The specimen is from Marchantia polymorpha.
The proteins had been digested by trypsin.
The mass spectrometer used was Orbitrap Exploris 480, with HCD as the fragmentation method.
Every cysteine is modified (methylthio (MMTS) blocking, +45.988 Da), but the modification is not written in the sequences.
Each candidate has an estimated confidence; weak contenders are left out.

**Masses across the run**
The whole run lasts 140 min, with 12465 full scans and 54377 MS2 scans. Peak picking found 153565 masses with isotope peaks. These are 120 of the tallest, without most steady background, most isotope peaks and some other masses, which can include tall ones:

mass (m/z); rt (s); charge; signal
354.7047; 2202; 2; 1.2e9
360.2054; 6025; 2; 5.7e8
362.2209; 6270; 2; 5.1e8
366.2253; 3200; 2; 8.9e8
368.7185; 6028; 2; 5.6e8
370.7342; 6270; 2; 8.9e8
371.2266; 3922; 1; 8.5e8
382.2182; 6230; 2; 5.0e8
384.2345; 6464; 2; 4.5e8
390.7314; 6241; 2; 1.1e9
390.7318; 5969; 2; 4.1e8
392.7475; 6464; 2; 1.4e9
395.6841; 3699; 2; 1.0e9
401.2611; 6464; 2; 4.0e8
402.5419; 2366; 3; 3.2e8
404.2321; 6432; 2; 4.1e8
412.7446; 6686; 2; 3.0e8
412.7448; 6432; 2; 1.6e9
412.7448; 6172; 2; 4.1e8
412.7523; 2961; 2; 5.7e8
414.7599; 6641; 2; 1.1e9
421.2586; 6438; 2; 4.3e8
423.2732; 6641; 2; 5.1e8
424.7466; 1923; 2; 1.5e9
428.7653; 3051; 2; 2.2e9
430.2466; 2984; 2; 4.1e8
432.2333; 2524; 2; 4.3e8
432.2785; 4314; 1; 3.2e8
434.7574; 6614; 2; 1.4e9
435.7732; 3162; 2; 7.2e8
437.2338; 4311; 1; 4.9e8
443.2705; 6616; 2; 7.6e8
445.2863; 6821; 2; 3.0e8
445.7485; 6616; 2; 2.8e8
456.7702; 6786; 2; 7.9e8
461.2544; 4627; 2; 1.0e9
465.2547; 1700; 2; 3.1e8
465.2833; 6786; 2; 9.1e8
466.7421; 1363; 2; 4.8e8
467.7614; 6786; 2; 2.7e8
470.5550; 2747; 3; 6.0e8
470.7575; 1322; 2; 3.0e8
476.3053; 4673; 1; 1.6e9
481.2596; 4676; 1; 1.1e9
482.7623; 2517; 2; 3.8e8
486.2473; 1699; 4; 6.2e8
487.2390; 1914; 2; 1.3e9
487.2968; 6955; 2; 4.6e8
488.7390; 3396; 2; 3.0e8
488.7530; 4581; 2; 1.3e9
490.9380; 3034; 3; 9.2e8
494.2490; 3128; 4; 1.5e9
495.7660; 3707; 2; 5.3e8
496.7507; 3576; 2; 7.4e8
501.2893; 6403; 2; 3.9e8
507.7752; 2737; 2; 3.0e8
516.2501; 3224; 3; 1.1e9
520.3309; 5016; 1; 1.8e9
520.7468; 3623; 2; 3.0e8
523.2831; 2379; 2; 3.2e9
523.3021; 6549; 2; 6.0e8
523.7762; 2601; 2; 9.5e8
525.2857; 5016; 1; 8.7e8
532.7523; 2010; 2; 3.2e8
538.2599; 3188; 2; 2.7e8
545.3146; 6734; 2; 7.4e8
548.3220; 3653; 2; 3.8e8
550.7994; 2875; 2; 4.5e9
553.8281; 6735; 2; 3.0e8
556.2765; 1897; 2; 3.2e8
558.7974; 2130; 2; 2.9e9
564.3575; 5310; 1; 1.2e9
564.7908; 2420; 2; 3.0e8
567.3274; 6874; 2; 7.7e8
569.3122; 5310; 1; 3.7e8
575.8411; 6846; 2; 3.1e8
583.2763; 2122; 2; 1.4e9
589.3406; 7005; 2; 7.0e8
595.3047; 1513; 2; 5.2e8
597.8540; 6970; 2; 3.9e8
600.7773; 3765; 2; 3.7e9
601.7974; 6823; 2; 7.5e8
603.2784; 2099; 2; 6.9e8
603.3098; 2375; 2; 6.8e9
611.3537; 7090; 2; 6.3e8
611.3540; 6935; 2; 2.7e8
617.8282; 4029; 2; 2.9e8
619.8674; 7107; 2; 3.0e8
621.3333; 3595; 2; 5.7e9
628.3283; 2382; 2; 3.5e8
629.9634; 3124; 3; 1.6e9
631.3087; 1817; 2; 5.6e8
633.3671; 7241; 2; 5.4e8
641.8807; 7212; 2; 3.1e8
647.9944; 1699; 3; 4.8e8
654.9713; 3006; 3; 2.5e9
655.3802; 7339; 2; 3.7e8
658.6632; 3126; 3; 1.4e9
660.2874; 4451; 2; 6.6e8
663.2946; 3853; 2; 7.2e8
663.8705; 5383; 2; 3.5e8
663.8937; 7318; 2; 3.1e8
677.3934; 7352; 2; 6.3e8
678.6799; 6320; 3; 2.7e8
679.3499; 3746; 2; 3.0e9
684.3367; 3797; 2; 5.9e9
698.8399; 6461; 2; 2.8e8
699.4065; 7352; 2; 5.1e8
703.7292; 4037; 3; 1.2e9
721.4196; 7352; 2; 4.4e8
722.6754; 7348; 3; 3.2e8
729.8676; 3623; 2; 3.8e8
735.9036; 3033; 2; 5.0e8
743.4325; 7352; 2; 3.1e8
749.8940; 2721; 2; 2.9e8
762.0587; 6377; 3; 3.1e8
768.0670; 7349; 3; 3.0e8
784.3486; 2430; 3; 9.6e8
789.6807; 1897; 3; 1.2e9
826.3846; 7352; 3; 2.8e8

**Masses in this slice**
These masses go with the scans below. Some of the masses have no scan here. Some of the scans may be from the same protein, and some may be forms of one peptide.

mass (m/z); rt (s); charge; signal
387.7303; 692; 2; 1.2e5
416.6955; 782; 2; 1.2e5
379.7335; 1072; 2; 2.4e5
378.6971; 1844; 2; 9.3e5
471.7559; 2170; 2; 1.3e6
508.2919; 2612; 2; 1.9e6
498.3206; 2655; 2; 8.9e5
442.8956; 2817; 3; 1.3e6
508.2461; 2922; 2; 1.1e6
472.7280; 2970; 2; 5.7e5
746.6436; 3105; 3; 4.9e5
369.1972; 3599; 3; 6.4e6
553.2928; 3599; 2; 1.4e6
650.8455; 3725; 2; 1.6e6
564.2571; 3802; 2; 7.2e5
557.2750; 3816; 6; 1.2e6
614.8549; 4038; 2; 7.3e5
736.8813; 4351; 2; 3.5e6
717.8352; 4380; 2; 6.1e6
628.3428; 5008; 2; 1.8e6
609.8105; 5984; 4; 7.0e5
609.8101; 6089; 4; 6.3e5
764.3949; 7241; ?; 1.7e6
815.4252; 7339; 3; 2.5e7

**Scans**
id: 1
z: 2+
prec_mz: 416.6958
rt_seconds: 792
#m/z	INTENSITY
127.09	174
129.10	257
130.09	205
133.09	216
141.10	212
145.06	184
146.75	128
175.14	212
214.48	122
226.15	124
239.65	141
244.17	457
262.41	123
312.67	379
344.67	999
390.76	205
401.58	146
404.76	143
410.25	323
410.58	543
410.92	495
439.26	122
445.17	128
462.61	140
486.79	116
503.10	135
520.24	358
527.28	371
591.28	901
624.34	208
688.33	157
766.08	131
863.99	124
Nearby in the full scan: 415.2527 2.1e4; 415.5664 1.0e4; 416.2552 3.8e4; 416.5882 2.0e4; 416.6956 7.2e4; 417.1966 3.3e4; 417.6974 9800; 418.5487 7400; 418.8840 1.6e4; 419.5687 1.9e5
Explained peaks:
- 244.17: y2
- 520.24: y4
- 591.28: y5
- 688.33: y6
- 344.67: y6(2+)
- 145.06: b2
- 129.10: y1-H2O
- 130.09: y1-NH3
- 226.15: y2-H2O
- 527.28: y5-CH4SO
- 624.34: y6-CH4SO
- 312.67: y6-CH4SO(2+)
Rank 1: SGPAEM[Oxidation]PK
Estimated confidence: 98%
From: Uncharacterized protein (AXG93_4492s1540, A0A176W6C3)

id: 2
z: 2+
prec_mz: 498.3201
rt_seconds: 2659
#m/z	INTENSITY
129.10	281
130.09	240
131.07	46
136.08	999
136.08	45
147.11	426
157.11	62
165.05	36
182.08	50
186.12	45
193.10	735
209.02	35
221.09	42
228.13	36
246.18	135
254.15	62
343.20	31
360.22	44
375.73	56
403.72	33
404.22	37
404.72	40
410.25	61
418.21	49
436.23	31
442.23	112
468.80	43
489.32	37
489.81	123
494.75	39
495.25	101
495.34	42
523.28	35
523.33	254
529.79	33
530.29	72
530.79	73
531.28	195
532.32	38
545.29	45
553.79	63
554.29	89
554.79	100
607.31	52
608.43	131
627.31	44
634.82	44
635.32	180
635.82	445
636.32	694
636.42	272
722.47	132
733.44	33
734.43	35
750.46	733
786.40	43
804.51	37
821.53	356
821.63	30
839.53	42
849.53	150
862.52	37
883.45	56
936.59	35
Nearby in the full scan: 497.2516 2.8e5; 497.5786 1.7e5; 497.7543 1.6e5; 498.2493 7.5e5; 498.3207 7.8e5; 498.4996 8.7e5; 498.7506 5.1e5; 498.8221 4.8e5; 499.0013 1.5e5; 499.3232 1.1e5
Explained peaks:
- 147.11: y1
- 246.18: y2
- 360.22: y3
- 839.53: y8
- 410.25: b4
- 523.33: b5
- 636.42: b6
- 750.46: b7
- 375.73: b7(2+)
- 849.53: b8
- 129.10: y1-H2O
- 130.09: y1-NH3
- 343.20: y3-NH3
- 733.44: b7-NH3
- 495.34: a5
- 608.43: a6
- 722.47: a7
- 821.53: a8
- 489.32: precursor-H2O(2+)
- 489.81: precursor-NH3(2+)
- 254.15: int(PVG)
Rank 1: RPVGLLNVK
Estimated confidence: 99%
From: Plant synaptotagmin (AXG93_4510s1180, A0A176WG74)

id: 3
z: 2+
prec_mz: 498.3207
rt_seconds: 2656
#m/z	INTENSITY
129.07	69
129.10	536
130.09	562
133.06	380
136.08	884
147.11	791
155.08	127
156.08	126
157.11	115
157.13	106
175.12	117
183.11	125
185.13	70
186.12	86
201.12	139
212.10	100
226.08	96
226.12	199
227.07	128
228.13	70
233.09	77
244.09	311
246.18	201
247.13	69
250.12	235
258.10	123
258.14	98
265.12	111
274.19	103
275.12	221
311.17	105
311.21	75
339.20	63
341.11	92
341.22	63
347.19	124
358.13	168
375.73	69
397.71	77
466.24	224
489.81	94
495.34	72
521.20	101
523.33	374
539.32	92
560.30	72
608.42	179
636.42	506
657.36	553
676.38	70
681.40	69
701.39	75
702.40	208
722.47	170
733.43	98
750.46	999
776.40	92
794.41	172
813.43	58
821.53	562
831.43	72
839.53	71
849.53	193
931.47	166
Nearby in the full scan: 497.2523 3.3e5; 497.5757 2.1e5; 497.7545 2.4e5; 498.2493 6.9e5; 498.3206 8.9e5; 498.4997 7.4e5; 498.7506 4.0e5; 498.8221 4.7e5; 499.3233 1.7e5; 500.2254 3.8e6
Same precursor as scan 2 and at about the same time. Shared peaks include that scan's b5, b6, b7, b7(2+), b8, y1, y2 and y8.
Explained peaks:
- 147.11: y1
- 246.18: y2
- 839.53: y8
- 523.33: b5
- 636.42: b6
- 750.46: b7
- 375.73: b7(2+)
- 849.53: b8
- 129.10: y1-H2O
- 130.09: y1-NH3
- 733.43: b7-NH3
- 495.34: a5
- 608.42: a6
- 722.47: a7
- 821.53: a8
- 489.81: precursor-NH3(2+)
- 341.22: int(LLN)
Rank 1: RPVGLLNVK
Estimated confidence: 99%
From: Plant synaptotagmin (AXG93_4510s1180, A0A176WG74)

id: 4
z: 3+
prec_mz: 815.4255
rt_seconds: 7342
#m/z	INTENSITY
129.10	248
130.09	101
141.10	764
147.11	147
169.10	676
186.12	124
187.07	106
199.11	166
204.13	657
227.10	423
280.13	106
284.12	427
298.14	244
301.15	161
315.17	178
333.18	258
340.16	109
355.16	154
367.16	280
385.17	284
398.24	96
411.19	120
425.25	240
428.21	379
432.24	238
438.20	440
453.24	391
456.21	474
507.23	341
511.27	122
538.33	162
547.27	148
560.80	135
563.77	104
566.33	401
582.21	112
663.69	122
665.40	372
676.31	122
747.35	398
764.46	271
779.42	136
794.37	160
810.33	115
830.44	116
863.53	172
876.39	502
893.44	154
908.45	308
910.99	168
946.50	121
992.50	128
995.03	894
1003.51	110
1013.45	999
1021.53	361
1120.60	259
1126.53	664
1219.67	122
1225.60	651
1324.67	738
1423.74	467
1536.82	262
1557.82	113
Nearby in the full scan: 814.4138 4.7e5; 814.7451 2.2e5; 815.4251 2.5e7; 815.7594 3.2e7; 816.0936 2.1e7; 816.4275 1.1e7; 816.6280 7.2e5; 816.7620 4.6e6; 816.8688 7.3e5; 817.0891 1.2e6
Explained peaks:
- 147.11: y1
- 204.13: y2
- 333.18: y3
- 432.24: y4
- 547.27: y5
- 676.31: y6
- 747.35: y7
- 876.39: y8
- 1013.45: y9
- 507.23: y9(2+)
- 1126.53: y10
- 563.77: y10(2+)
- 1225.60: y11
- 1324.67: y12
- 1423.74: y13
- 1536.82: y14
- 910.99: y18(2+)
- 946.50: y19(2+)
- 995.03: y20(2+)
- 169.10: b2
- 298.14: b3
- 355.16: b4
- 456.21: b5
- 908.45: b11
- 1021.53: b12
- 1120.60: b13
- 1219.67: b14
- 129.10: y1-H2O
- 130.09: y1-NH3
- 186.12: y2-H2O
- 315.17: y3-H2O
- 280.13: b3-H2O
- 438.20: b5-H2O
- 1003.51: b12-H2O
- 141.10: a2
- 428.21: a5
- 187.07: int(EG)
- 199.11: int(TP)
- 227.10: int(PE)
- 284.12: int(PEG)
- 340.16: int(PAGGG)
- 385.17: int(PEGT)
- 453.24: int(PAGGGL)
Rank 1: APEGTPAGGGLLVVVIHEAEDVEGK
Estimated confidence: 98%
From: Plant synaptotagmin (AXG93_4510s1180, A0A176WG74)

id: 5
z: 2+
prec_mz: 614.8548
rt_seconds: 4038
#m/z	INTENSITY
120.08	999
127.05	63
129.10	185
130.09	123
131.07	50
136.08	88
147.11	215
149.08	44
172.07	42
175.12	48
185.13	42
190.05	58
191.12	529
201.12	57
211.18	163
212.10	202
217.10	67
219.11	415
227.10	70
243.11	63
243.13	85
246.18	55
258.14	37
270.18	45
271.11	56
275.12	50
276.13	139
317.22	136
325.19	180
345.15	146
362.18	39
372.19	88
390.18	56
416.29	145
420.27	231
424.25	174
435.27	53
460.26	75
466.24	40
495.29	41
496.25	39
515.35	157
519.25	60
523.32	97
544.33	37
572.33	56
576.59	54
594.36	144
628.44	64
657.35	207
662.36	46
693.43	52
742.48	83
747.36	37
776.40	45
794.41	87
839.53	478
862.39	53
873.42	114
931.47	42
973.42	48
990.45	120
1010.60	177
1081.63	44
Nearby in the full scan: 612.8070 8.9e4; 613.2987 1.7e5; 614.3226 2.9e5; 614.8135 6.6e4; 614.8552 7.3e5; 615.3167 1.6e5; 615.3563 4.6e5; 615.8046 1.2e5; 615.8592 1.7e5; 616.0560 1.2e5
Explained peaks:
- 147.11: y1
- 246.18: y2
- 317.22: y3
- 416.29: y4
- 515.35: y5
- 628.44: y6
- 742.48: y7
- 839.53: y8
- 420.27: y8(2+)
- 1010.60: y10
- 1081.63: y11
- 219.11: b2
- 276.13: b3
- 390.18: b4
- 129.10: y1-H2O
- 130.09: y1-NH3
- 191.12: a2
- 362.18: a4
- 172.07: int(GN)
- 212.10: int(NP)
- 243.11: int(AGN)
- 270.18: int(VVA)
- 325.19: int(PNI)
- 424.25: int(PNIV)
- 523.32: int(PNIVV)
- 594.36: int(PNIVVA)
- 120.08: immonium F
Rank 1: FAGNPNIVVAVK
Estimated confidence: 99%
From: Plant synaptotagmin (AXG93_4510s1180, A0A176WG74)

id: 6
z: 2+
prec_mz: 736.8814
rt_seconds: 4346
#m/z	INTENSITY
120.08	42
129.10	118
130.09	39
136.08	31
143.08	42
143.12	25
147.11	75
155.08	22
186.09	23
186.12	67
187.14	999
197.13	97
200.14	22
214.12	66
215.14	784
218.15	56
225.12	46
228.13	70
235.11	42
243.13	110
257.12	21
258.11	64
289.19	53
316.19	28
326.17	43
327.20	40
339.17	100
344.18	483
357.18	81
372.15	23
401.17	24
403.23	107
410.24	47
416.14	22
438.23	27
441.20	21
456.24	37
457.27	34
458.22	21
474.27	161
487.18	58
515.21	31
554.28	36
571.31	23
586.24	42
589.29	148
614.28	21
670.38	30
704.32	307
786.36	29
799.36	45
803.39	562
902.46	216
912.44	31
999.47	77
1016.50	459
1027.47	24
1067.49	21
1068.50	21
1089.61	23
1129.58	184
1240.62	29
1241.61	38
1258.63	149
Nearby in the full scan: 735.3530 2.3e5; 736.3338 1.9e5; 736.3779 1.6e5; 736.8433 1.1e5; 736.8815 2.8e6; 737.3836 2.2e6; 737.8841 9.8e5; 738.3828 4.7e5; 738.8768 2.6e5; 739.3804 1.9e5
Explained peaks:
- 147.11: y1
- 218.15: y2
- 289.19: y3
- 403.23: y4
- 474.27: y5
- 589.29: y6
- 704.32: y7
- 803.39: y8
- 902.46: y9
- 1016.50: y10
- 1129.58: y11
- 1258.63: y12
- 215.14: b2
- 344.18: b3
- 457.27: b4
- 571.31: b5
- 670.38: b6
- 129.10: y1-H2O
- 130.09: y1-NH3
- 200.14: y2-H2O
- 786.36: y8-NH3
- 999.47: y10-NH3
- 1240.62: y12-H2O
- 1241.61: y12-NH3
- 197.13: b2-H2O
- 326.17: b3-H2O
- 554.28: b5-NH3
- 187.14: a2
- 316.19: a3
- 143.08: int(AA)
- 186.09: int(AN)
- 186.12: int(NV-CO)
- 214.12: int(NV)
- 225.12: int(LE-H2O)
- 228.13: int(IN)
- 243.13: int(LE)
- 257.12: int(ANA)
- 327.20: int(INV)
- 339.17: int(EIN-H2O)
- 357.18: int(EIN)
- 372.15: int(DANA)
- 401.17: int(VDDA)
- 416.14: int(DDAN)
- 456.24: int(EINV)
Rank 1: TLEINVVDDANAAK
Estimated confidence: 99%
From: Plant synaptotagmin (AXG93_4510s1180, A0A176WG74)

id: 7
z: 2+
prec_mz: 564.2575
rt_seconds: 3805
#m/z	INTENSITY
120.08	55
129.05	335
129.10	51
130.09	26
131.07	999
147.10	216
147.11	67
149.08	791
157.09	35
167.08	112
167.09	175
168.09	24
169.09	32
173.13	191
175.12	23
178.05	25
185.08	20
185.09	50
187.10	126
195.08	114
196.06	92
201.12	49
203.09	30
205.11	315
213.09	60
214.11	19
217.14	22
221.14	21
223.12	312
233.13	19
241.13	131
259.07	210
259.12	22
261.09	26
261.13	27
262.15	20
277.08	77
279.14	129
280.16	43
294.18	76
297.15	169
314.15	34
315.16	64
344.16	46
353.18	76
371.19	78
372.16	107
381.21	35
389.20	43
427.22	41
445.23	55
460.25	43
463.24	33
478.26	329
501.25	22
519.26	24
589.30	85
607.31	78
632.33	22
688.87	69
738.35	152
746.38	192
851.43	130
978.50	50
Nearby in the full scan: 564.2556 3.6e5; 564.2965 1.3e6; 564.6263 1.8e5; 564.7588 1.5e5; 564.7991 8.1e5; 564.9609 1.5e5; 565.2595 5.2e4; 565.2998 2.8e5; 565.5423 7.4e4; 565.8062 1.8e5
Explained peaks:
- 147.11: y1
- 294.18: y2
- 381.21: y3
- 478.26: y4
- 607.31: y5
- 738.35: y6
- 851.43: y7
- 277.08: b2
- 129.10: y1-H2O
- 130.09: y1-NH3
- 460.25: y4-H2O
- 589.30: y5-H2O
- 213.09: b2-CH4SO
- 259.07: b2-H2O
- 372.16: b3-H2O
- 120.08: immonium F
Rank 1: EM[Oxidation]IMEPSFK
Estimated confidence: 99%
From: Plant synaptotagmin (AXG93_4510s1180, A0A176WG74)

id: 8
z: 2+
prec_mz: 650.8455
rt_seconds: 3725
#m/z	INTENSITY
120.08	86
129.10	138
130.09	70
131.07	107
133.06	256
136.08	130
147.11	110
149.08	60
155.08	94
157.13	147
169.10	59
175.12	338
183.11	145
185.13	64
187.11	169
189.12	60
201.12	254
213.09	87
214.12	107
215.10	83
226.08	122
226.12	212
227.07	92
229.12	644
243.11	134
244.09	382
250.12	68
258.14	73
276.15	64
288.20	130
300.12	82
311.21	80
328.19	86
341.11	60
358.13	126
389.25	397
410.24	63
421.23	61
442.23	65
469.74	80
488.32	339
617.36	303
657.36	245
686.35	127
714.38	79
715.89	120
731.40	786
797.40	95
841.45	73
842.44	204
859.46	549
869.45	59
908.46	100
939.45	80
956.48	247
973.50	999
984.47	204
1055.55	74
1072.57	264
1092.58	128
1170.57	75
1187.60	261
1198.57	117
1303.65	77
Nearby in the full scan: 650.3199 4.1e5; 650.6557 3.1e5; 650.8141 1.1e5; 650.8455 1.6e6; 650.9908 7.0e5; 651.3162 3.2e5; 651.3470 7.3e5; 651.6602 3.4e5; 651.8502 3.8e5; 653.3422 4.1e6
Explained peaks:
- 175.12: y1
- 288.20: y2
- 389.25: y3
- 488.32: y4
- 617.36: y5
- 731.40: y6
- 859.46: y7
- 973.50: y8
- 1072.57: y9
- 1187.60: y10
- 229.12: b2
- 328.19: b3
- 442.23: b4
- 714.38: y6-NH3
- 841.45: y7-H2O
- 842.44: y7-NH3
- 421.23: y7-H2O(2+)
- 956.48: y8-NH3
- 1055.55: y9-NH3
- 1170.57: y10-NH3
- 201.12: a2
- 187.11: int(DV-CO)
- 214.12: int(VN)
- 215.10: int(DV)
- 226.08: int(NE-H2O)
- 243.11: int(NQ)
- 244.09: int(NE)
Rank 1: LDVNQNEVTLR
Estimated confidence: 99%
From: Uncharacterized protein (AXG93_4492s1540, A0A176W6C3)

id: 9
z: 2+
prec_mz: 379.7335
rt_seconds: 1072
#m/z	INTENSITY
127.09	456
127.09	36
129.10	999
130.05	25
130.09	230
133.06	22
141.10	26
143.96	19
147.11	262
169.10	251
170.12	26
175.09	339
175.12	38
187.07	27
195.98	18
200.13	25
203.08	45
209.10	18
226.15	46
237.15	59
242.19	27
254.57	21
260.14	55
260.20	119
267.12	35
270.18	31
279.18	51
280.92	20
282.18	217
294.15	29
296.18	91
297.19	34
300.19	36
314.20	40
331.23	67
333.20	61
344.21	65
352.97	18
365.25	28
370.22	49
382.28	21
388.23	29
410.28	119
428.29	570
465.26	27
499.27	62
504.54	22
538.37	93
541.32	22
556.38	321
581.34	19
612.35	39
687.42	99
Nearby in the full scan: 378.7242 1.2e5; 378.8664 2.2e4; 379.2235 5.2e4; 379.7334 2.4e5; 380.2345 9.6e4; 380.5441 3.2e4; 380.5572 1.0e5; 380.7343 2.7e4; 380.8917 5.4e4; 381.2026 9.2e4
Explained peaks:
- 147.11: y1
- 260.20: y2
- 331.23: y3
- 428.29: y4
- 556.38: y5
- 687.42: y6
- 344.21: y6(2+)
- 203.08: b2
- 499.27: b5
- 612.35: b6
- 129.10: y1-H2O
- 130.09: y1-NH3
- 242.19: y2-H2O
- 410.28: y4-H2O
- 270.18: y5-NH3(2+)
- 175.09: a2
- 141.10: int(PA-CO)
- 169.10: int(PA)
- 226.15: int(KP)
- 260.14: int(MK)
- 282.18: int(PAL)
- 297.19: int(KPA)
Rank 1: AMKPALK
Estimated confidence: 99%
From: Uncharacterized protein (AXG93_4492s1540, A0A176W6C3)

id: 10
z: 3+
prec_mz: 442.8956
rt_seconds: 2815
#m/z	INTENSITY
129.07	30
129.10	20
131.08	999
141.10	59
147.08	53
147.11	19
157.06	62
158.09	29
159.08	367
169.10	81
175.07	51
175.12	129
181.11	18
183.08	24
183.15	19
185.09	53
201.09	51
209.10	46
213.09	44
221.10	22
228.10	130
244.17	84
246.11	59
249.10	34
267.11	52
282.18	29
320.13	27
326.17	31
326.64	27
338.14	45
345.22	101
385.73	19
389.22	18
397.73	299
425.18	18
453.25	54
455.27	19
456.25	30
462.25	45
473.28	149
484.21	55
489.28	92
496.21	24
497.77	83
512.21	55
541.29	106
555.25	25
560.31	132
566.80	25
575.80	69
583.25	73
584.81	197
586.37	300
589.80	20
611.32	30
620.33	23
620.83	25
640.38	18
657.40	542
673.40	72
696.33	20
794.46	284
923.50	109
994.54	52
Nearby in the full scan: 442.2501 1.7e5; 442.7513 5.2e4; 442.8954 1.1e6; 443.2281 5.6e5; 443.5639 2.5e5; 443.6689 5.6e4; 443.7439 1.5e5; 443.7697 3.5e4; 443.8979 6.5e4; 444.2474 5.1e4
Explained peaks:
- 175.12: y1
- 345.22: y3
- 473.28: y4
- 586.37: y5
- 657.40: y6
- 794.46: y7
- 397.73: y7(2+)
- 923.50: y8
- 462.25: y8(2+)
- 994.54: y9
- 497.77: y9(2+)
- 541.29: y10(2+)
- 584.81: y11(2+)
- 620.33: y12(2+)
- 159.08: b2
- 246.11: b3
- 158.09: y1-NH3
- 455.27: y4-H2O
- 456.25: y4-NH3
- 640.38: y6-NH3
- 389.22: y7-NH3(2+)
- 453.25: y8-H2O(2+)
- 575.80: y11-H2O(2+)
- 611.32: y12-H2O(2+)
- 228.10: b3-H2O
- 326.64: b7-H2O(2+)
- 131.08: a2
- 147.08: int(SS-CO)
- 157.06: int(SS-H2O)
- 175.07: int(SS)
- 181.11: int(HA-CO)
- 183.08: int(AE-H2O)
- 201.09: int(AE)
- 209.10: int(HA)
- 249.10: int(EH-H2O)
- 267.11: int(EH)
- 320.13: int(AEH-H2O)
- 338.14: int(AEH)
- 425.18: int(SAEH)
- 620.83: y12(2+) 13C
Rank 1: SASSAEHALQGLR
Estimated confidence: 99%
From: Uncharacterized protein (AXG93_4492s1540, A0A176W6C3)

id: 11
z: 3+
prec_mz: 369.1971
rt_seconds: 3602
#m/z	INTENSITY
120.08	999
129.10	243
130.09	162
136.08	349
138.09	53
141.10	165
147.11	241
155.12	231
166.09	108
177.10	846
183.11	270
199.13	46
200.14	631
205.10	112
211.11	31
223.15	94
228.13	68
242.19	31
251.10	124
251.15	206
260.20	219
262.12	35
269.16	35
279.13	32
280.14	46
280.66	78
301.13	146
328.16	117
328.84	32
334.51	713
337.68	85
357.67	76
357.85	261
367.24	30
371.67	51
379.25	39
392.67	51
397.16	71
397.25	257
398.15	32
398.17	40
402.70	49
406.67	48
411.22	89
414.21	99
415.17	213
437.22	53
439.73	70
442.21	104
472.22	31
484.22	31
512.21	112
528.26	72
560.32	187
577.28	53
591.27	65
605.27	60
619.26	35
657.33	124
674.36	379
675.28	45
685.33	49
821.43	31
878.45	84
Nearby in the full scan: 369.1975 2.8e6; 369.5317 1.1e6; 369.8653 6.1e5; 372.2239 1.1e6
Explained peaks:
- 147.11: y1
- 260.20: y2
- 397.25: y3
- 199.13: y3(2+)
- 560.32: y4
- 280.66: y4(2+)
- 674.36: y5
- 337.68: y5(2+)
- 821.43: y6
- 411.22: y6(2+)
- 878.45: y7
- 439.73: y7(2+)
- 228.13: b2
- 129.10: y1-H2O
- 130.09: y1-NH3
- 242.19: y2-H2O
- 379.25: y3-H2O
- 657.33: y5-NH3
- 402.70: y6-NH3(2+)
- 211.11: b2-NH3
- 414.21: b4-H2O
- 528.26: b5-H2O
- 200.14: a2
- 177.10: int(GF-CO)
- 205.10: int(GF)
- 223.15: int(HL-CO)
- 251.15: int(HL)
- 262.12: int(FN)
- 301.13: int(YH)
- 415.17: int(NYH)
- 120.08: immonium F
- 136.08: immonium Y
Rank 1: NLGFNYHLK
Estimated confidence: 99%
From: Plant synaptotagmin (AXG93_4510s1180, A0A176WG74)

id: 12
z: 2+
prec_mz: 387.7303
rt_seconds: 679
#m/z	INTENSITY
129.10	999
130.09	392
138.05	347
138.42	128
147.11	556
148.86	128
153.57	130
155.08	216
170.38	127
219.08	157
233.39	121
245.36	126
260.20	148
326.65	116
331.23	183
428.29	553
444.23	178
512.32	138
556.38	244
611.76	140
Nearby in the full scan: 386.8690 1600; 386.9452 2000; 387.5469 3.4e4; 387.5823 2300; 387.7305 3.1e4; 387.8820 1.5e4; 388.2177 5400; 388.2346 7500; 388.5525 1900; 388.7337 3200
Compared with scan 9, this peptide measures about 15.99 Da heavier. Shared peaks include that scan's y1, y2, y3, y4 and y5. Moved by the same mass: that scan's b2 to 219.08.
Explained peaks:
- 147.11: y1
- 260.20: y2
- 331.23: y3
- 428.29: y4
- 556.38: y5
- 219.08: b2
- 444.23: b4
- 129.10: y1-H2O
- 130.09: y1-NH3
- 155.08: b2-CH4SO
Rank 1: AM[Oxidation]KPALK
Estimated confidence: 99%
From: Uncharacterized protein (AXG93_4492s1540, A0A176W6C3)

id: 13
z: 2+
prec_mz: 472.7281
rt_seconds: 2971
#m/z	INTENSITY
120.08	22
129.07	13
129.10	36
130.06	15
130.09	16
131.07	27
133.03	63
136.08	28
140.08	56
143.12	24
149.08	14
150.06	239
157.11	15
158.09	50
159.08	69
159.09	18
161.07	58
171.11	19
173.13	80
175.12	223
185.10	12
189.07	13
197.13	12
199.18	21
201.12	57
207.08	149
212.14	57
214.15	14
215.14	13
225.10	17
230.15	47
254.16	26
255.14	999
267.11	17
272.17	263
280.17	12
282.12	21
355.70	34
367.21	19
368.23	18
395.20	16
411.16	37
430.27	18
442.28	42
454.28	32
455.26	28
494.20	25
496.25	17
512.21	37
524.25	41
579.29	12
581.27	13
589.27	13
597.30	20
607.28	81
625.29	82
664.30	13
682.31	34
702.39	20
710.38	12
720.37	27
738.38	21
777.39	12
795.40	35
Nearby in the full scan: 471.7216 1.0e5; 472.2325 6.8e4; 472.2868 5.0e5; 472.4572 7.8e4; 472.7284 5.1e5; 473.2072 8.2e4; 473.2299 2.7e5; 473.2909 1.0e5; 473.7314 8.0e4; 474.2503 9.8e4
Explained peaks:
- 150.06: y1
- 207.08: y2
- 171.11: b2
- 395.20: b4
- 524.25: b5
- 625.29: b6
- 738.38: b7
- 795.40: b8
- 189.07: y2-H2O
- 607.28: b6-H2O
- 720.37: b7-H2O
- 777.39: b8-H2O
- 143.12: a2
- 230.15: a3
- 367.21: a4
- 496.25: a5
- 597.30: a6
- 710.38: a7
- 282.12: int(GSH)
- 411.16: int(GSHE)
Rank 1: IGSHETLGM
Estimated confidence: 99%
From: Plant synaptotagmin (AXG93_4510s1180, A0A176WG74)

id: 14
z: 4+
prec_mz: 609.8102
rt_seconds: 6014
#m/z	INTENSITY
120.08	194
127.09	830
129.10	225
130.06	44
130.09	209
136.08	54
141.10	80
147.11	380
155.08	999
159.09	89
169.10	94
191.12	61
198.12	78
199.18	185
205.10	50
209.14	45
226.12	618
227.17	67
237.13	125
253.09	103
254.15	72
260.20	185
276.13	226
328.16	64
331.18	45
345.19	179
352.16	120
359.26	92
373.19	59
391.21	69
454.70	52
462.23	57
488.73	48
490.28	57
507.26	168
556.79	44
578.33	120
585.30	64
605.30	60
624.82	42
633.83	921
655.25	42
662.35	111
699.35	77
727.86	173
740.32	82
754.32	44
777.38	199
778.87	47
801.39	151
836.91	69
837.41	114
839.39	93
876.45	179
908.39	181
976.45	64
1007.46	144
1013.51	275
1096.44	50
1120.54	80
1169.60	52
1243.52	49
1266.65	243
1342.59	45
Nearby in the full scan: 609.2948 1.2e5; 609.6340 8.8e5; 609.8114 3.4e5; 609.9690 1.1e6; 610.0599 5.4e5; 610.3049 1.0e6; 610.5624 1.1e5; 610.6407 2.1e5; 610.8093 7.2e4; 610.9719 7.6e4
Explained peaks:
- 147.11: y1
- 462.23: y3
- 740.32: y5
- 839.39: y6
- 976.45: y7
- 488.73: y7(2+)
- 227.17: b2
- 578.33: b5
- 129.10: y1-H2O
- 130.09: y1-NH3
- 778.87: y12-NH3(2+)
- 199.18: a2
- 605.30: precursor-H2O(4+)
- 136.08: immonium Y
- 159.09: immonium W
Rank 1: LIVHDPSTQNLELHVYDWEK
Estimated confidence: 90%
From: Plant synaptotagmin (AXG93_4510s1180, A0A176WG74)
Probable second peptide in the scan: GPAFGMPGVHVDGMDVLK/3 at m/z 609.63, with b2 155.08, b3 226.12, y2 260.20, y3 359.26, b4 373.19, y6 662.35, y7 777.38, y8 876.45, y9 1013.51, y12 1266.65

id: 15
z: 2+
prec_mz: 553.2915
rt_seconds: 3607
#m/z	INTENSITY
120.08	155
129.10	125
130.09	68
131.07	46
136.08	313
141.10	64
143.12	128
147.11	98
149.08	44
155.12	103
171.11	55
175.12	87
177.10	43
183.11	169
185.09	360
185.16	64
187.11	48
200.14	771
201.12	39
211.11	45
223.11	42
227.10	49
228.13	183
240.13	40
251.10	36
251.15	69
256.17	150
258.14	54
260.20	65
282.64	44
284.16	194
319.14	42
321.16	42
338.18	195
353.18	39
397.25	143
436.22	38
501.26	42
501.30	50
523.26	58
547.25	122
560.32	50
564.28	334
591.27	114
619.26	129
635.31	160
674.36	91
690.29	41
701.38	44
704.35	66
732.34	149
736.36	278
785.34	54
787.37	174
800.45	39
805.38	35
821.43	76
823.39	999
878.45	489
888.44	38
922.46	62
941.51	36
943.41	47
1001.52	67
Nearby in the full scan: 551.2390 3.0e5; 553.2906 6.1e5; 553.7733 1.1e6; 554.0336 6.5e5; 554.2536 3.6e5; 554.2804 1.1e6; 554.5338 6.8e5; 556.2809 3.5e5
Same neutral mass as scan 11, in a different charge state and at about the same time. Shared peaks include scan 11's b2, y1, y2, y3, y4, y5, y6 and y7.
Explained peaks:
- 147.11: y1
- 260.20: y2
- 397.25: y3
- 560.32: y4
- 674.36: y5
- 821.43: y6
- 878.45: y7
- 228.13: b2
- 129.10: y1-H2O
- 130.09: y1-NH3
- 211.11: b2-NH3
- 200.14: a2
- 319.14: int(GFN)
- 120.08: immonium F
- 136.08: immonium Y
Rank 1: NLGFNYHLK
Estimated confidence: 99%
From: Plant synaptotagmin (AXG93_4510s1180, A0A176WG74)
Probable second peptide in the scan: SKEEESPVEEVAVVAEPEKK/4 at m/z 554.03, with y4 501.30, b6 690.29, y6 701.38, y7 800.45

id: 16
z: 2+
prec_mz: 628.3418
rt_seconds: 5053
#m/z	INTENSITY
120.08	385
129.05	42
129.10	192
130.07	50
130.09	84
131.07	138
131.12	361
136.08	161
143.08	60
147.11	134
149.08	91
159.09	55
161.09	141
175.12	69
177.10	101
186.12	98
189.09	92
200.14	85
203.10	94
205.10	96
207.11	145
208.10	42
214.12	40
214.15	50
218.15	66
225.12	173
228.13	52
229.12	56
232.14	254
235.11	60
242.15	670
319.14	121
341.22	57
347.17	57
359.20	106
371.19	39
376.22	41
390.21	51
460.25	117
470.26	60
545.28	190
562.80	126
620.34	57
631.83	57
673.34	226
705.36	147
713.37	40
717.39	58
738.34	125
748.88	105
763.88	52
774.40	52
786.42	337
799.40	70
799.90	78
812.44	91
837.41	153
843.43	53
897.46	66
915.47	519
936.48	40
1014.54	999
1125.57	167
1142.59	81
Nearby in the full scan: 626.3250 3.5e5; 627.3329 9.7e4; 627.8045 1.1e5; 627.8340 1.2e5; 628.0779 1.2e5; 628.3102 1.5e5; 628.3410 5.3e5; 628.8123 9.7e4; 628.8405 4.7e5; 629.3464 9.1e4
Explained peaks:
- 203.10: y2
- 359.20: y3
- 545.28: y4
- 673.34: y5
- 786.42: y6
- 915.47: y7
- 1014.54: y8
- 1142.59: y9
- 242.15: b2
- 341.22: b3
- 470.26: b4
- 897.46: y7-H2O
- 1125.57: y9-NH3
- 562.80: y9-H2O(2+)
- 225.12: b2-NH3
- 214.15: a2
- 200.14: int(QV-CO)
- 228.13: int(QV)
- 229.12: int(VE)
- 371.19: int(ELQ)
- 159.09: immonium W
Rank 1: IQVELQWRPS
Estimated confidence: 99%
From: Plant synaptotagmin (AXG93_4510s1180, A0A176WG74)

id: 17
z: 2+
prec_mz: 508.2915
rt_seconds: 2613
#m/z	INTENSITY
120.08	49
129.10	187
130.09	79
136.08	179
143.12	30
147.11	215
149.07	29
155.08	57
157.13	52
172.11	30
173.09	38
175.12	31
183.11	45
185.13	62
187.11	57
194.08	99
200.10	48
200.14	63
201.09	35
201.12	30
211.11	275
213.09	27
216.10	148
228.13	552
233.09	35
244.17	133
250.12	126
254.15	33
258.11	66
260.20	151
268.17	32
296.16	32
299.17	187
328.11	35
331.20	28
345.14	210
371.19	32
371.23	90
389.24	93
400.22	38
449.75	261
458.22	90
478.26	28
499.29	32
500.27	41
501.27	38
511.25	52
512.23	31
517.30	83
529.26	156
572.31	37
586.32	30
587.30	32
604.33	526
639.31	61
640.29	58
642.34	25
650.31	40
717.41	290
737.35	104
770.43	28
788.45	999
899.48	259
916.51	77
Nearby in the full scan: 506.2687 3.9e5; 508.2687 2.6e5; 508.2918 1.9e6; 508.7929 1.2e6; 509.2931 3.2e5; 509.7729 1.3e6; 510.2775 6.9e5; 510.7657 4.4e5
Explained peaks:
- 147.11: y1
- 260.20: y2
- 389.24: y3
- 517.30: y4
- 604.33: y5
- 717.41: y6
- 788.45: y7
- 916.51: y8
- 228.13: b2
- 299.17: b3
- 499.29: b5
- 129.10: y1-H2O
- 130.09: y1-NH3
- 371.23: y3-H2O
- 500.27: y4-NH3
- 586.32: y5-H2O
- 587.30: y5-NH3
- 899.48: y8-NH3
- 449.75: y8-H2O(2+)
- 211.11: b2-NH3
- 200.14: a2
- 157.13: int(AI-CO)
- 172.11: int(QA-CO)
- 183.11: int(IS-H2O)
- 185.13: int(AI)
- 200.10: int(QA)
- 201.12: int(IS)
- 216.10: int(SQ)
- 258.11: int(QE)
- 345.14: int(SQE)
- 371.19: int(QEL)
- 400.22: int(QAIS)
- 458.22: int(ISQE)
Rank 1: VQAISQELK
Estimated confidence: 99%
From: Uncharacterized protein (AXG93_4492s1540, A0A176W6C3)

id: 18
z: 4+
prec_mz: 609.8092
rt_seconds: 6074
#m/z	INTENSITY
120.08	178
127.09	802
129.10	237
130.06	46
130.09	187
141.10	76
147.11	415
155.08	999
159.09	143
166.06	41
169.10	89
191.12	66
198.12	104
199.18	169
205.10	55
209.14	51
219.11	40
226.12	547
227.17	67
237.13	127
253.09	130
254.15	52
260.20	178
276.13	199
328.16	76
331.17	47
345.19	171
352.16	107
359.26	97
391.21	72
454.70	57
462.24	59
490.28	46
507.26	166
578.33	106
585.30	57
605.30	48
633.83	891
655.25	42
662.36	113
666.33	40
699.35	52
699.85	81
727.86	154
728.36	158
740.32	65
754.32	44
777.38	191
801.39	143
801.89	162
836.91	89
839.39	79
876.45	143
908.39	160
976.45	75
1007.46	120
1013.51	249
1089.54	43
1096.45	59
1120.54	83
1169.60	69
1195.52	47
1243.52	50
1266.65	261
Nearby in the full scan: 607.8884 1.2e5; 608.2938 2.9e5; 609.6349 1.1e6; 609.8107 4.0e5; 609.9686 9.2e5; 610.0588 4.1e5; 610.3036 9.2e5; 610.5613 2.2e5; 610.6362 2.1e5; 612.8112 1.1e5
The same precursor as scan 14. Recurring here: that scan's b2, b5, y1, y3, y5, y6 and y7.
Explained peaks:
- 147.11: y1
- 462.24: y3
- 740.32: y5
- 839.39: y6
- 976.45: y7
- 1089.54: y8
- 666.33: y10(2+)
- 227.17: b2
- 578.33: b5
- 129.10: y1-H2O
- 130.09: y1-NH3
- 199.18: a2
- 605.30: precursor-H2O(4+)
- 159.09: immonium W
Rank 1: LIVHDPSTQNLELHVYDWEK
Estimated confidence: 90%
From: Plant synaptotagmin (AXG93_4510s1180, A0A176WG74)
Probable second peptide in the scan: GPAFGMPGVHVDGMDVLK/3 at m/z 609.63, with b2 155.08, b3 226.12, y2 260.20, y3 359.26, y6 662.36, y7 777.38, y8 876.45, y9 1013.51, y11 1169.60, y12 1266.65

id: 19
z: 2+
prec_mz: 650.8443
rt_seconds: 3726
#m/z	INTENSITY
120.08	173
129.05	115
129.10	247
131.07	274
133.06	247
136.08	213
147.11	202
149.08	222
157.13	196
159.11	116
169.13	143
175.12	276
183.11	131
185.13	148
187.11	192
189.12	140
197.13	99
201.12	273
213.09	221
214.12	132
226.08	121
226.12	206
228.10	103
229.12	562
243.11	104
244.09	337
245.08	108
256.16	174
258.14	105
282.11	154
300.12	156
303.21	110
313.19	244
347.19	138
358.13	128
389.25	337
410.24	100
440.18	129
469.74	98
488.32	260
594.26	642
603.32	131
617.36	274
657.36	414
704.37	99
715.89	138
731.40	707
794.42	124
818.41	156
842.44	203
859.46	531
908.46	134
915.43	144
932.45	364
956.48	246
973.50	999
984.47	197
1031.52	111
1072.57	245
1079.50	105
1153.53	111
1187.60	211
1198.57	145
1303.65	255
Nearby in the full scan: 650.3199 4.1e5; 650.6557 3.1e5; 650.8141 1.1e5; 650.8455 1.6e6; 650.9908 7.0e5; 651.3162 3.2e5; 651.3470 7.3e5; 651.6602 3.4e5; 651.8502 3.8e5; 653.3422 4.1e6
Same precursor as scan 8 and at about the same time. Shared peaks include that scan's y3, y4, y5, y6, y7, y8, y9 and y10.
Explained peaks:
- 175.12: y1
- 389.25: y3
- 488.32: y4
- 617.36: y5
- 731.40: y6
- 859.46: y7
- 973.50: y8
- 1072.57: y9
- 1187.60: y10
- 229.12: b2
- 842.44: y7-NH3
- 956.48: y8-NH3
- 201.12: a2
Rank 1: LDVNQNEVTLR
Estimated confidence: 99%
From: Uncharacterized protein (AXG93_4492s1540, A0A176W6C3)

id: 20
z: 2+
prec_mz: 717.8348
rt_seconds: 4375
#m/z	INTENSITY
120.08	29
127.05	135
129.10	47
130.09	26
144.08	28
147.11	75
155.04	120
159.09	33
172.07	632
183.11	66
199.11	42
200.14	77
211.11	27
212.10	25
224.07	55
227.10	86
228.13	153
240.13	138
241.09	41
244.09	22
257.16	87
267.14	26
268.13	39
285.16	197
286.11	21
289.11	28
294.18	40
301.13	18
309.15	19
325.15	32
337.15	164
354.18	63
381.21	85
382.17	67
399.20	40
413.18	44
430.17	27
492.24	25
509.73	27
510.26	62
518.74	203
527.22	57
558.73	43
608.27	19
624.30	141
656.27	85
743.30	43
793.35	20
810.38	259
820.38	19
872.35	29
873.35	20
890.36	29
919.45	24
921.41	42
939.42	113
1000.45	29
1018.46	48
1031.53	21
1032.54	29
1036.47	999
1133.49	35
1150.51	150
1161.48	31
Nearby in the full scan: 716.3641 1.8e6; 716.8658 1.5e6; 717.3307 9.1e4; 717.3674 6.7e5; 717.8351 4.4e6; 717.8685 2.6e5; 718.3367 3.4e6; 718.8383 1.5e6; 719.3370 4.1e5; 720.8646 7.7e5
Explained peaks:
- 147.11: y1
- 294.18: y2
- 381.21: y3
- 510.26: y4
- 624.30: y5
- 810.38: y6
- 939.42: y7
- 1036.47: y8
- 518.74: y8(2+)
- 1150.51: y9
- 172.07: b2
- 285.16: b3
- 399.20: b4
- 129.10: y1-H2O
- 130.09: y1-NH3
- 492.24: y4-H2O
- 921.41: y7-H2O
- 1018.46: y8-H2O
- 509.73: y8-H2O(2+)
- 1133.49: y9-NH3
- 155.04: b2-NH3
- 267.14: b3-H2O
- 268.13: b3-NH3
- 382.17: b4-NH3
- 608.27: b6-NH3
- 793.35: b7-H2O
- 144.08: a2
- 257.16: a3
- 199.11: int(PE-CO)
- 200.14: int(NL-CO)
- 212.10: int(NP)
- 227.10: int(PE)
- 228.13: int(NL)
- 244.09: int(NE)
- 301.13: int(WN)
- 413.18: int(PEW)
- 430.17: int(EWN)
- 527.22: int(NPEW)
- 656.27: int(PEWNE)
- 743.30: int(PEWNES)
- 120.08: immonium F
- 159.09: immonium W
Rank 1: GNLNPEWNESFK
Estimated confidence: 99%
From: Plant synaptotagmin (AXG93_4510s1180, A0A176WG74)

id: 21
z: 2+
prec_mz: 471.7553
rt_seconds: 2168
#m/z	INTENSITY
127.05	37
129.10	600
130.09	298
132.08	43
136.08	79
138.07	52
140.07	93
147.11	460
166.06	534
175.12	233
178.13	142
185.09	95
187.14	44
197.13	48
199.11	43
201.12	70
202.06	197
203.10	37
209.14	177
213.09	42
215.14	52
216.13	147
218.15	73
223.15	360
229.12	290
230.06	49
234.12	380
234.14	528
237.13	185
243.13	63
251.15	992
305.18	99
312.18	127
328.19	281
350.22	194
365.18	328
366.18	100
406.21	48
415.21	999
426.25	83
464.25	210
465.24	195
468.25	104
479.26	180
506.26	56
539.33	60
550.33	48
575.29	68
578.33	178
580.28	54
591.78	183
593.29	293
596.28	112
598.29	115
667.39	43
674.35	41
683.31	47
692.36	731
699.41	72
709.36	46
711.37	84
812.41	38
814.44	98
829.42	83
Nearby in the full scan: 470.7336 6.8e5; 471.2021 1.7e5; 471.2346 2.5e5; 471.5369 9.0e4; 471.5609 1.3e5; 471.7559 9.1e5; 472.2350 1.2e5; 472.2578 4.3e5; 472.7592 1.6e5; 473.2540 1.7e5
Explained peaks:
- 147.11: y1
- 234.14: y2
- 365.18: y3
- 464.25: y4
- 593.29: y5
- 692.36: y6
- 829.42: y7
- 415.21: y7(2+)
- 251.15: b2
- 350.22: b3
- 479.26: b4
- 578.33: b5
- 709.36: b6
- 129.10: y1-H2O
- 130.09: y1-NH3
- 216.13: y2-H2O
- 575.29: y5-H2O
- 674.35: y6-H2O
- 406.21: y7-H2O(2+)
- 223.15: a2
- 550.33: a5
- 201.12: int(VE-CO)
- 209.14: int(HV-CO)
- 229.12: int(VE)
- 237.13: int(HV)
- 328.19: int(VEV)
- 366.18: int(HVE)
- 465.24: int(HVEV)
Rank 1: LHVEVMSK
Estimated confidence: 99%
From: Plant synaptotagmin (AXG93_4510s1180, A0A176WG74)

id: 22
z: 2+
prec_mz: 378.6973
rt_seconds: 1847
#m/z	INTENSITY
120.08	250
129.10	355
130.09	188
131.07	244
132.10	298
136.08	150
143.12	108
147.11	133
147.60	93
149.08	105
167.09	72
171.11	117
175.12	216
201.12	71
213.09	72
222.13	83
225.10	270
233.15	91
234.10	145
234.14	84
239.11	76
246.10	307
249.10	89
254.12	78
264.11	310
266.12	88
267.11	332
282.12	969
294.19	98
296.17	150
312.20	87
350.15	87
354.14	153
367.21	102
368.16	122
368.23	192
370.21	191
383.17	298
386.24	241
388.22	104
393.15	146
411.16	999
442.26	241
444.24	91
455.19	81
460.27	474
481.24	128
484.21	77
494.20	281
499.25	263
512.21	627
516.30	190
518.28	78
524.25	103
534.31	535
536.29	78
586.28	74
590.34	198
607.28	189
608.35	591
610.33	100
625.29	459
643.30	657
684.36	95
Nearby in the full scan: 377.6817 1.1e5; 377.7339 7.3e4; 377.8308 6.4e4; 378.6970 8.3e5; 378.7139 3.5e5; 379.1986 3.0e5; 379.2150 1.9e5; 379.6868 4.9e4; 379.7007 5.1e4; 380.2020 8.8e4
Compared with scan 13, this peptide measures about 188.06 Da lighter. The peaks in common include scan 13's b2, b5 and b6.
Explained peaks:
- 132.10: y1
- 233.15: y2
- 499.25: y4
- 586.28: y5
- 643.30: y6
- 171.11: b2
- 524.25: b5
- 625.29: b6
- 481.24: y4-H2O
- 607.28: b6-H2O
- 143.12: a2
Rank 1: IGSHETL
Estimated confidence: 95%
From: Plant synaptotagmin (AXG93_4510s1180, A0A176WG74)

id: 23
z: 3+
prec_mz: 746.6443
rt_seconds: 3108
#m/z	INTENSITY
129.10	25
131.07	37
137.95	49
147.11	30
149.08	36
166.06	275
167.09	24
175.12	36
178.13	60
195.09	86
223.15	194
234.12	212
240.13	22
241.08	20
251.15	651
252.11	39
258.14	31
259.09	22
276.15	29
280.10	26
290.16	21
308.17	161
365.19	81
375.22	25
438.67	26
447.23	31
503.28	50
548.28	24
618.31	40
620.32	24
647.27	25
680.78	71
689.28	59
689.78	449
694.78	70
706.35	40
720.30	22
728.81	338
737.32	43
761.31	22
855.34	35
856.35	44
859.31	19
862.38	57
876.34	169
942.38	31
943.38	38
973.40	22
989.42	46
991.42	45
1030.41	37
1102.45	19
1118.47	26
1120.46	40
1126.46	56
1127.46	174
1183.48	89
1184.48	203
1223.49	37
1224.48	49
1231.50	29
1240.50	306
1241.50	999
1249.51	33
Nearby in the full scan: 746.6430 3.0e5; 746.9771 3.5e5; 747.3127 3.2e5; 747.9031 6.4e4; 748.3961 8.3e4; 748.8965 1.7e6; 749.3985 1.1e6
Explained peaks:
- 147.11: y1
- 276.15: y2
- 375.22: y3
- 503.28: y5
- 618.31: y6
- 862.38: y8
- 991.42: y9
- 1120.46: y10
- 1249.51: y11
- 258.14: b2
- 647.27: b5
- 761.31: b6
- 876.34: b7
- 438.67: b7(2+)
- 989.42: b8
- 1118.47: b9
- 129.10: y1-H2O
- 973.40: y9-H2O
- 1102.45: y10-H2O
- 1231.50: y11-H2O
- 240.13: b2-H2O
- 859.31: b7-NH3
Rank 1: KEEEMNDIEEEDEDGAVEK
Estimated confidence: 90%
From: Plant synaptotagmin (AXG93_4510s1180, A0A176WG74)

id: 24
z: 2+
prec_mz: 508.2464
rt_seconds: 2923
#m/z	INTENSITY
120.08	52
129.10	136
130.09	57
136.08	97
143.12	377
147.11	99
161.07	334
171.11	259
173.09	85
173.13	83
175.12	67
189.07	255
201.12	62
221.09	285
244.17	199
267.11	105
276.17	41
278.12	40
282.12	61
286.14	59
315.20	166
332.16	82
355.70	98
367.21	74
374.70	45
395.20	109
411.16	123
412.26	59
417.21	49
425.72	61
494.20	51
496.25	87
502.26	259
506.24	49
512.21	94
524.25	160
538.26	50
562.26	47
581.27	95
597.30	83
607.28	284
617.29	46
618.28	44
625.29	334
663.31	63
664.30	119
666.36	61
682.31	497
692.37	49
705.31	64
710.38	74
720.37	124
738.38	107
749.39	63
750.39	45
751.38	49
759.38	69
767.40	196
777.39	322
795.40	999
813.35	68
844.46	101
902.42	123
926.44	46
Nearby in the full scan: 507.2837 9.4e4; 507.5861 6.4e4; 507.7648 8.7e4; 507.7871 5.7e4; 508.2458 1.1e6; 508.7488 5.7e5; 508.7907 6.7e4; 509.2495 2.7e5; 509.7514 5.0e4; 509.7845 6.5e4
Compared with scan 13, this peptide measures about 71.04 Da heavier. The peaks in common include scan 13's b2, b4, b5, b6, b7 and b8. Moved by the same mass: that scan's y1 to 221.09 (y2 here), y2 to 278.12 (y3 here).
Explained peaks:
- 221.09: y2
- 278.12: y3
- 171.11: b2
- 395.20: b4
- 524.25: b5
- 625.29: b6
- 738.38: b7
- 795.40: b8
- 926.44: b9
- 506.24: b5-H2O
- 607.28: b6-H2O
- 720.37: b7-H2O
- 777.39: b8-H2O
- 143.12: a2
- 367.21: a4
- 496.25: a5
- 597.30: a6
- 710.38: a7
- 767.40: a8
- 161.07: int(GM-CO)
- 189.07: int(GM)
- 267.11: int(HE)
- 282.12: int(GSH)
- 411.16: int(GSHE)
Rank 1: IGSHETLGMA
Estimated confidence: 99%
From: Plant synaptotagmin (AXG93_4510s1180, A0A176WG74)

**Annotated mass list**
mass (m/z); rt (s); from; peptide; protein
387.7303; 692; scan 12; AM[Oxidation]KPALK; Uncharacterized protein (A0A176W6C3)
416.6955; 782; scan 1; SGPAEM[Oxidation]PK; Uncharacterized protein (A0A176W6C3)
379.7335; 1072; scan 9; AMKPALK; Uncharacterized protein (A0A176W6C3)
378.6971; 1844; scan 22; IGSHETL; Plant synaptotagmin (A0A176WG74)
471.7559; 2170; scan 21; LHVEVMSK; Plant synaptotagmin (A0A176WG74)
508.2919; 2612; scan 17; VQAISQELK; Uncharacterized protein (A0A176W6C3)
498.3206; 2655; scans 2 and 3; RPVGLLNVK; Plant synaptotagmin (A0A176WG74)
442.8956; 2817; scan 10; SASSAEHALQGLR; Uncharacterized protein (A0A176W6C3)
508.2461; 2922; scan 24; IGSHETLGMA; Plant synaptotagmin (A0A176WG74)
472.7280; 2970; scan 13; IGSHETLGM; Plant synaptotagmin (A0A176WG74)
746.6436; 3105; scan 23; KEEEMNDIEEEDEDGAVEK; Plant synaptotagmin (A0A176WG74)
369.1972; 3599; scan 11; NLGFNYHLK; Plant synaptotagmin (A0A176WG74)
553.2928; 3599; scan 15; NLGFNYHLK; Plant synaptotagmin (A0A176WG74)
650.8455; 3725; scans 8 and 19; LDVNQNEVTLR; Uncharacterized protein (A0A176W6C3)
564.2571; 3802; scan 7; EM[Oxidation]IMEPSFK; Plant synaptotagmin (A0A176WG74)
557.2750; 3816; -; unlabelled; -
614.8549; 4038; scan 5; FAGNPNIVVAVK; Plant synaptotagmin (A0A176WG74)
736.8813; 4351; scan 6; TLEINVVDDANAAK; Plant synaptotagmin (A0A176WG74)
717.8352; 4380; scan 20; GNLNPEWNESFK; Plant synaptotagmin (A0A176WG74)
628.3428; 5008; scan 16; IQVELQWRPS; Plant synaptotagmin (A0A176WG74)
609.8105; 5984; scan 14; LIVHDPSTQNLELHVYDWEK; Plant synaptotagmin (A0A176WG74)
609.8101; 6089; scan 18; LIVHDPSTQNLELHVYDWEK; Plant synaptotagmin (A0A176WG74)
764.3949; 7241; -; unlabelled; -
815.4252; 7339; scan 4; APEGTPAGGGLLVVVIHEAEDVEGK; Plant synaptotagmin (A0A176WG74)

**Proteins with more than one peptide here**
- Scans 1, 8, 9, 10, 12, 17 and 19: 5 peptides of Uncharacterized protein (AXG93_4492s1540, A0A176W6C3). These scans cover residues 10-24, 113-123, 165-173 and 221-233 of its 1023 residues.
- Scans 2, 3, 4, 5, 6, 7, 11, 13, 14, 15, 16, 18, 20, 21, 22, 23 and 24: 14 peptides of Plant synaptotagmin (AXG93_4510s1180, A0A176WG74). These scans cover residues 139-159, 243-265, 304-345, 392-435, 481-497 and 544-553 of its 553 residues.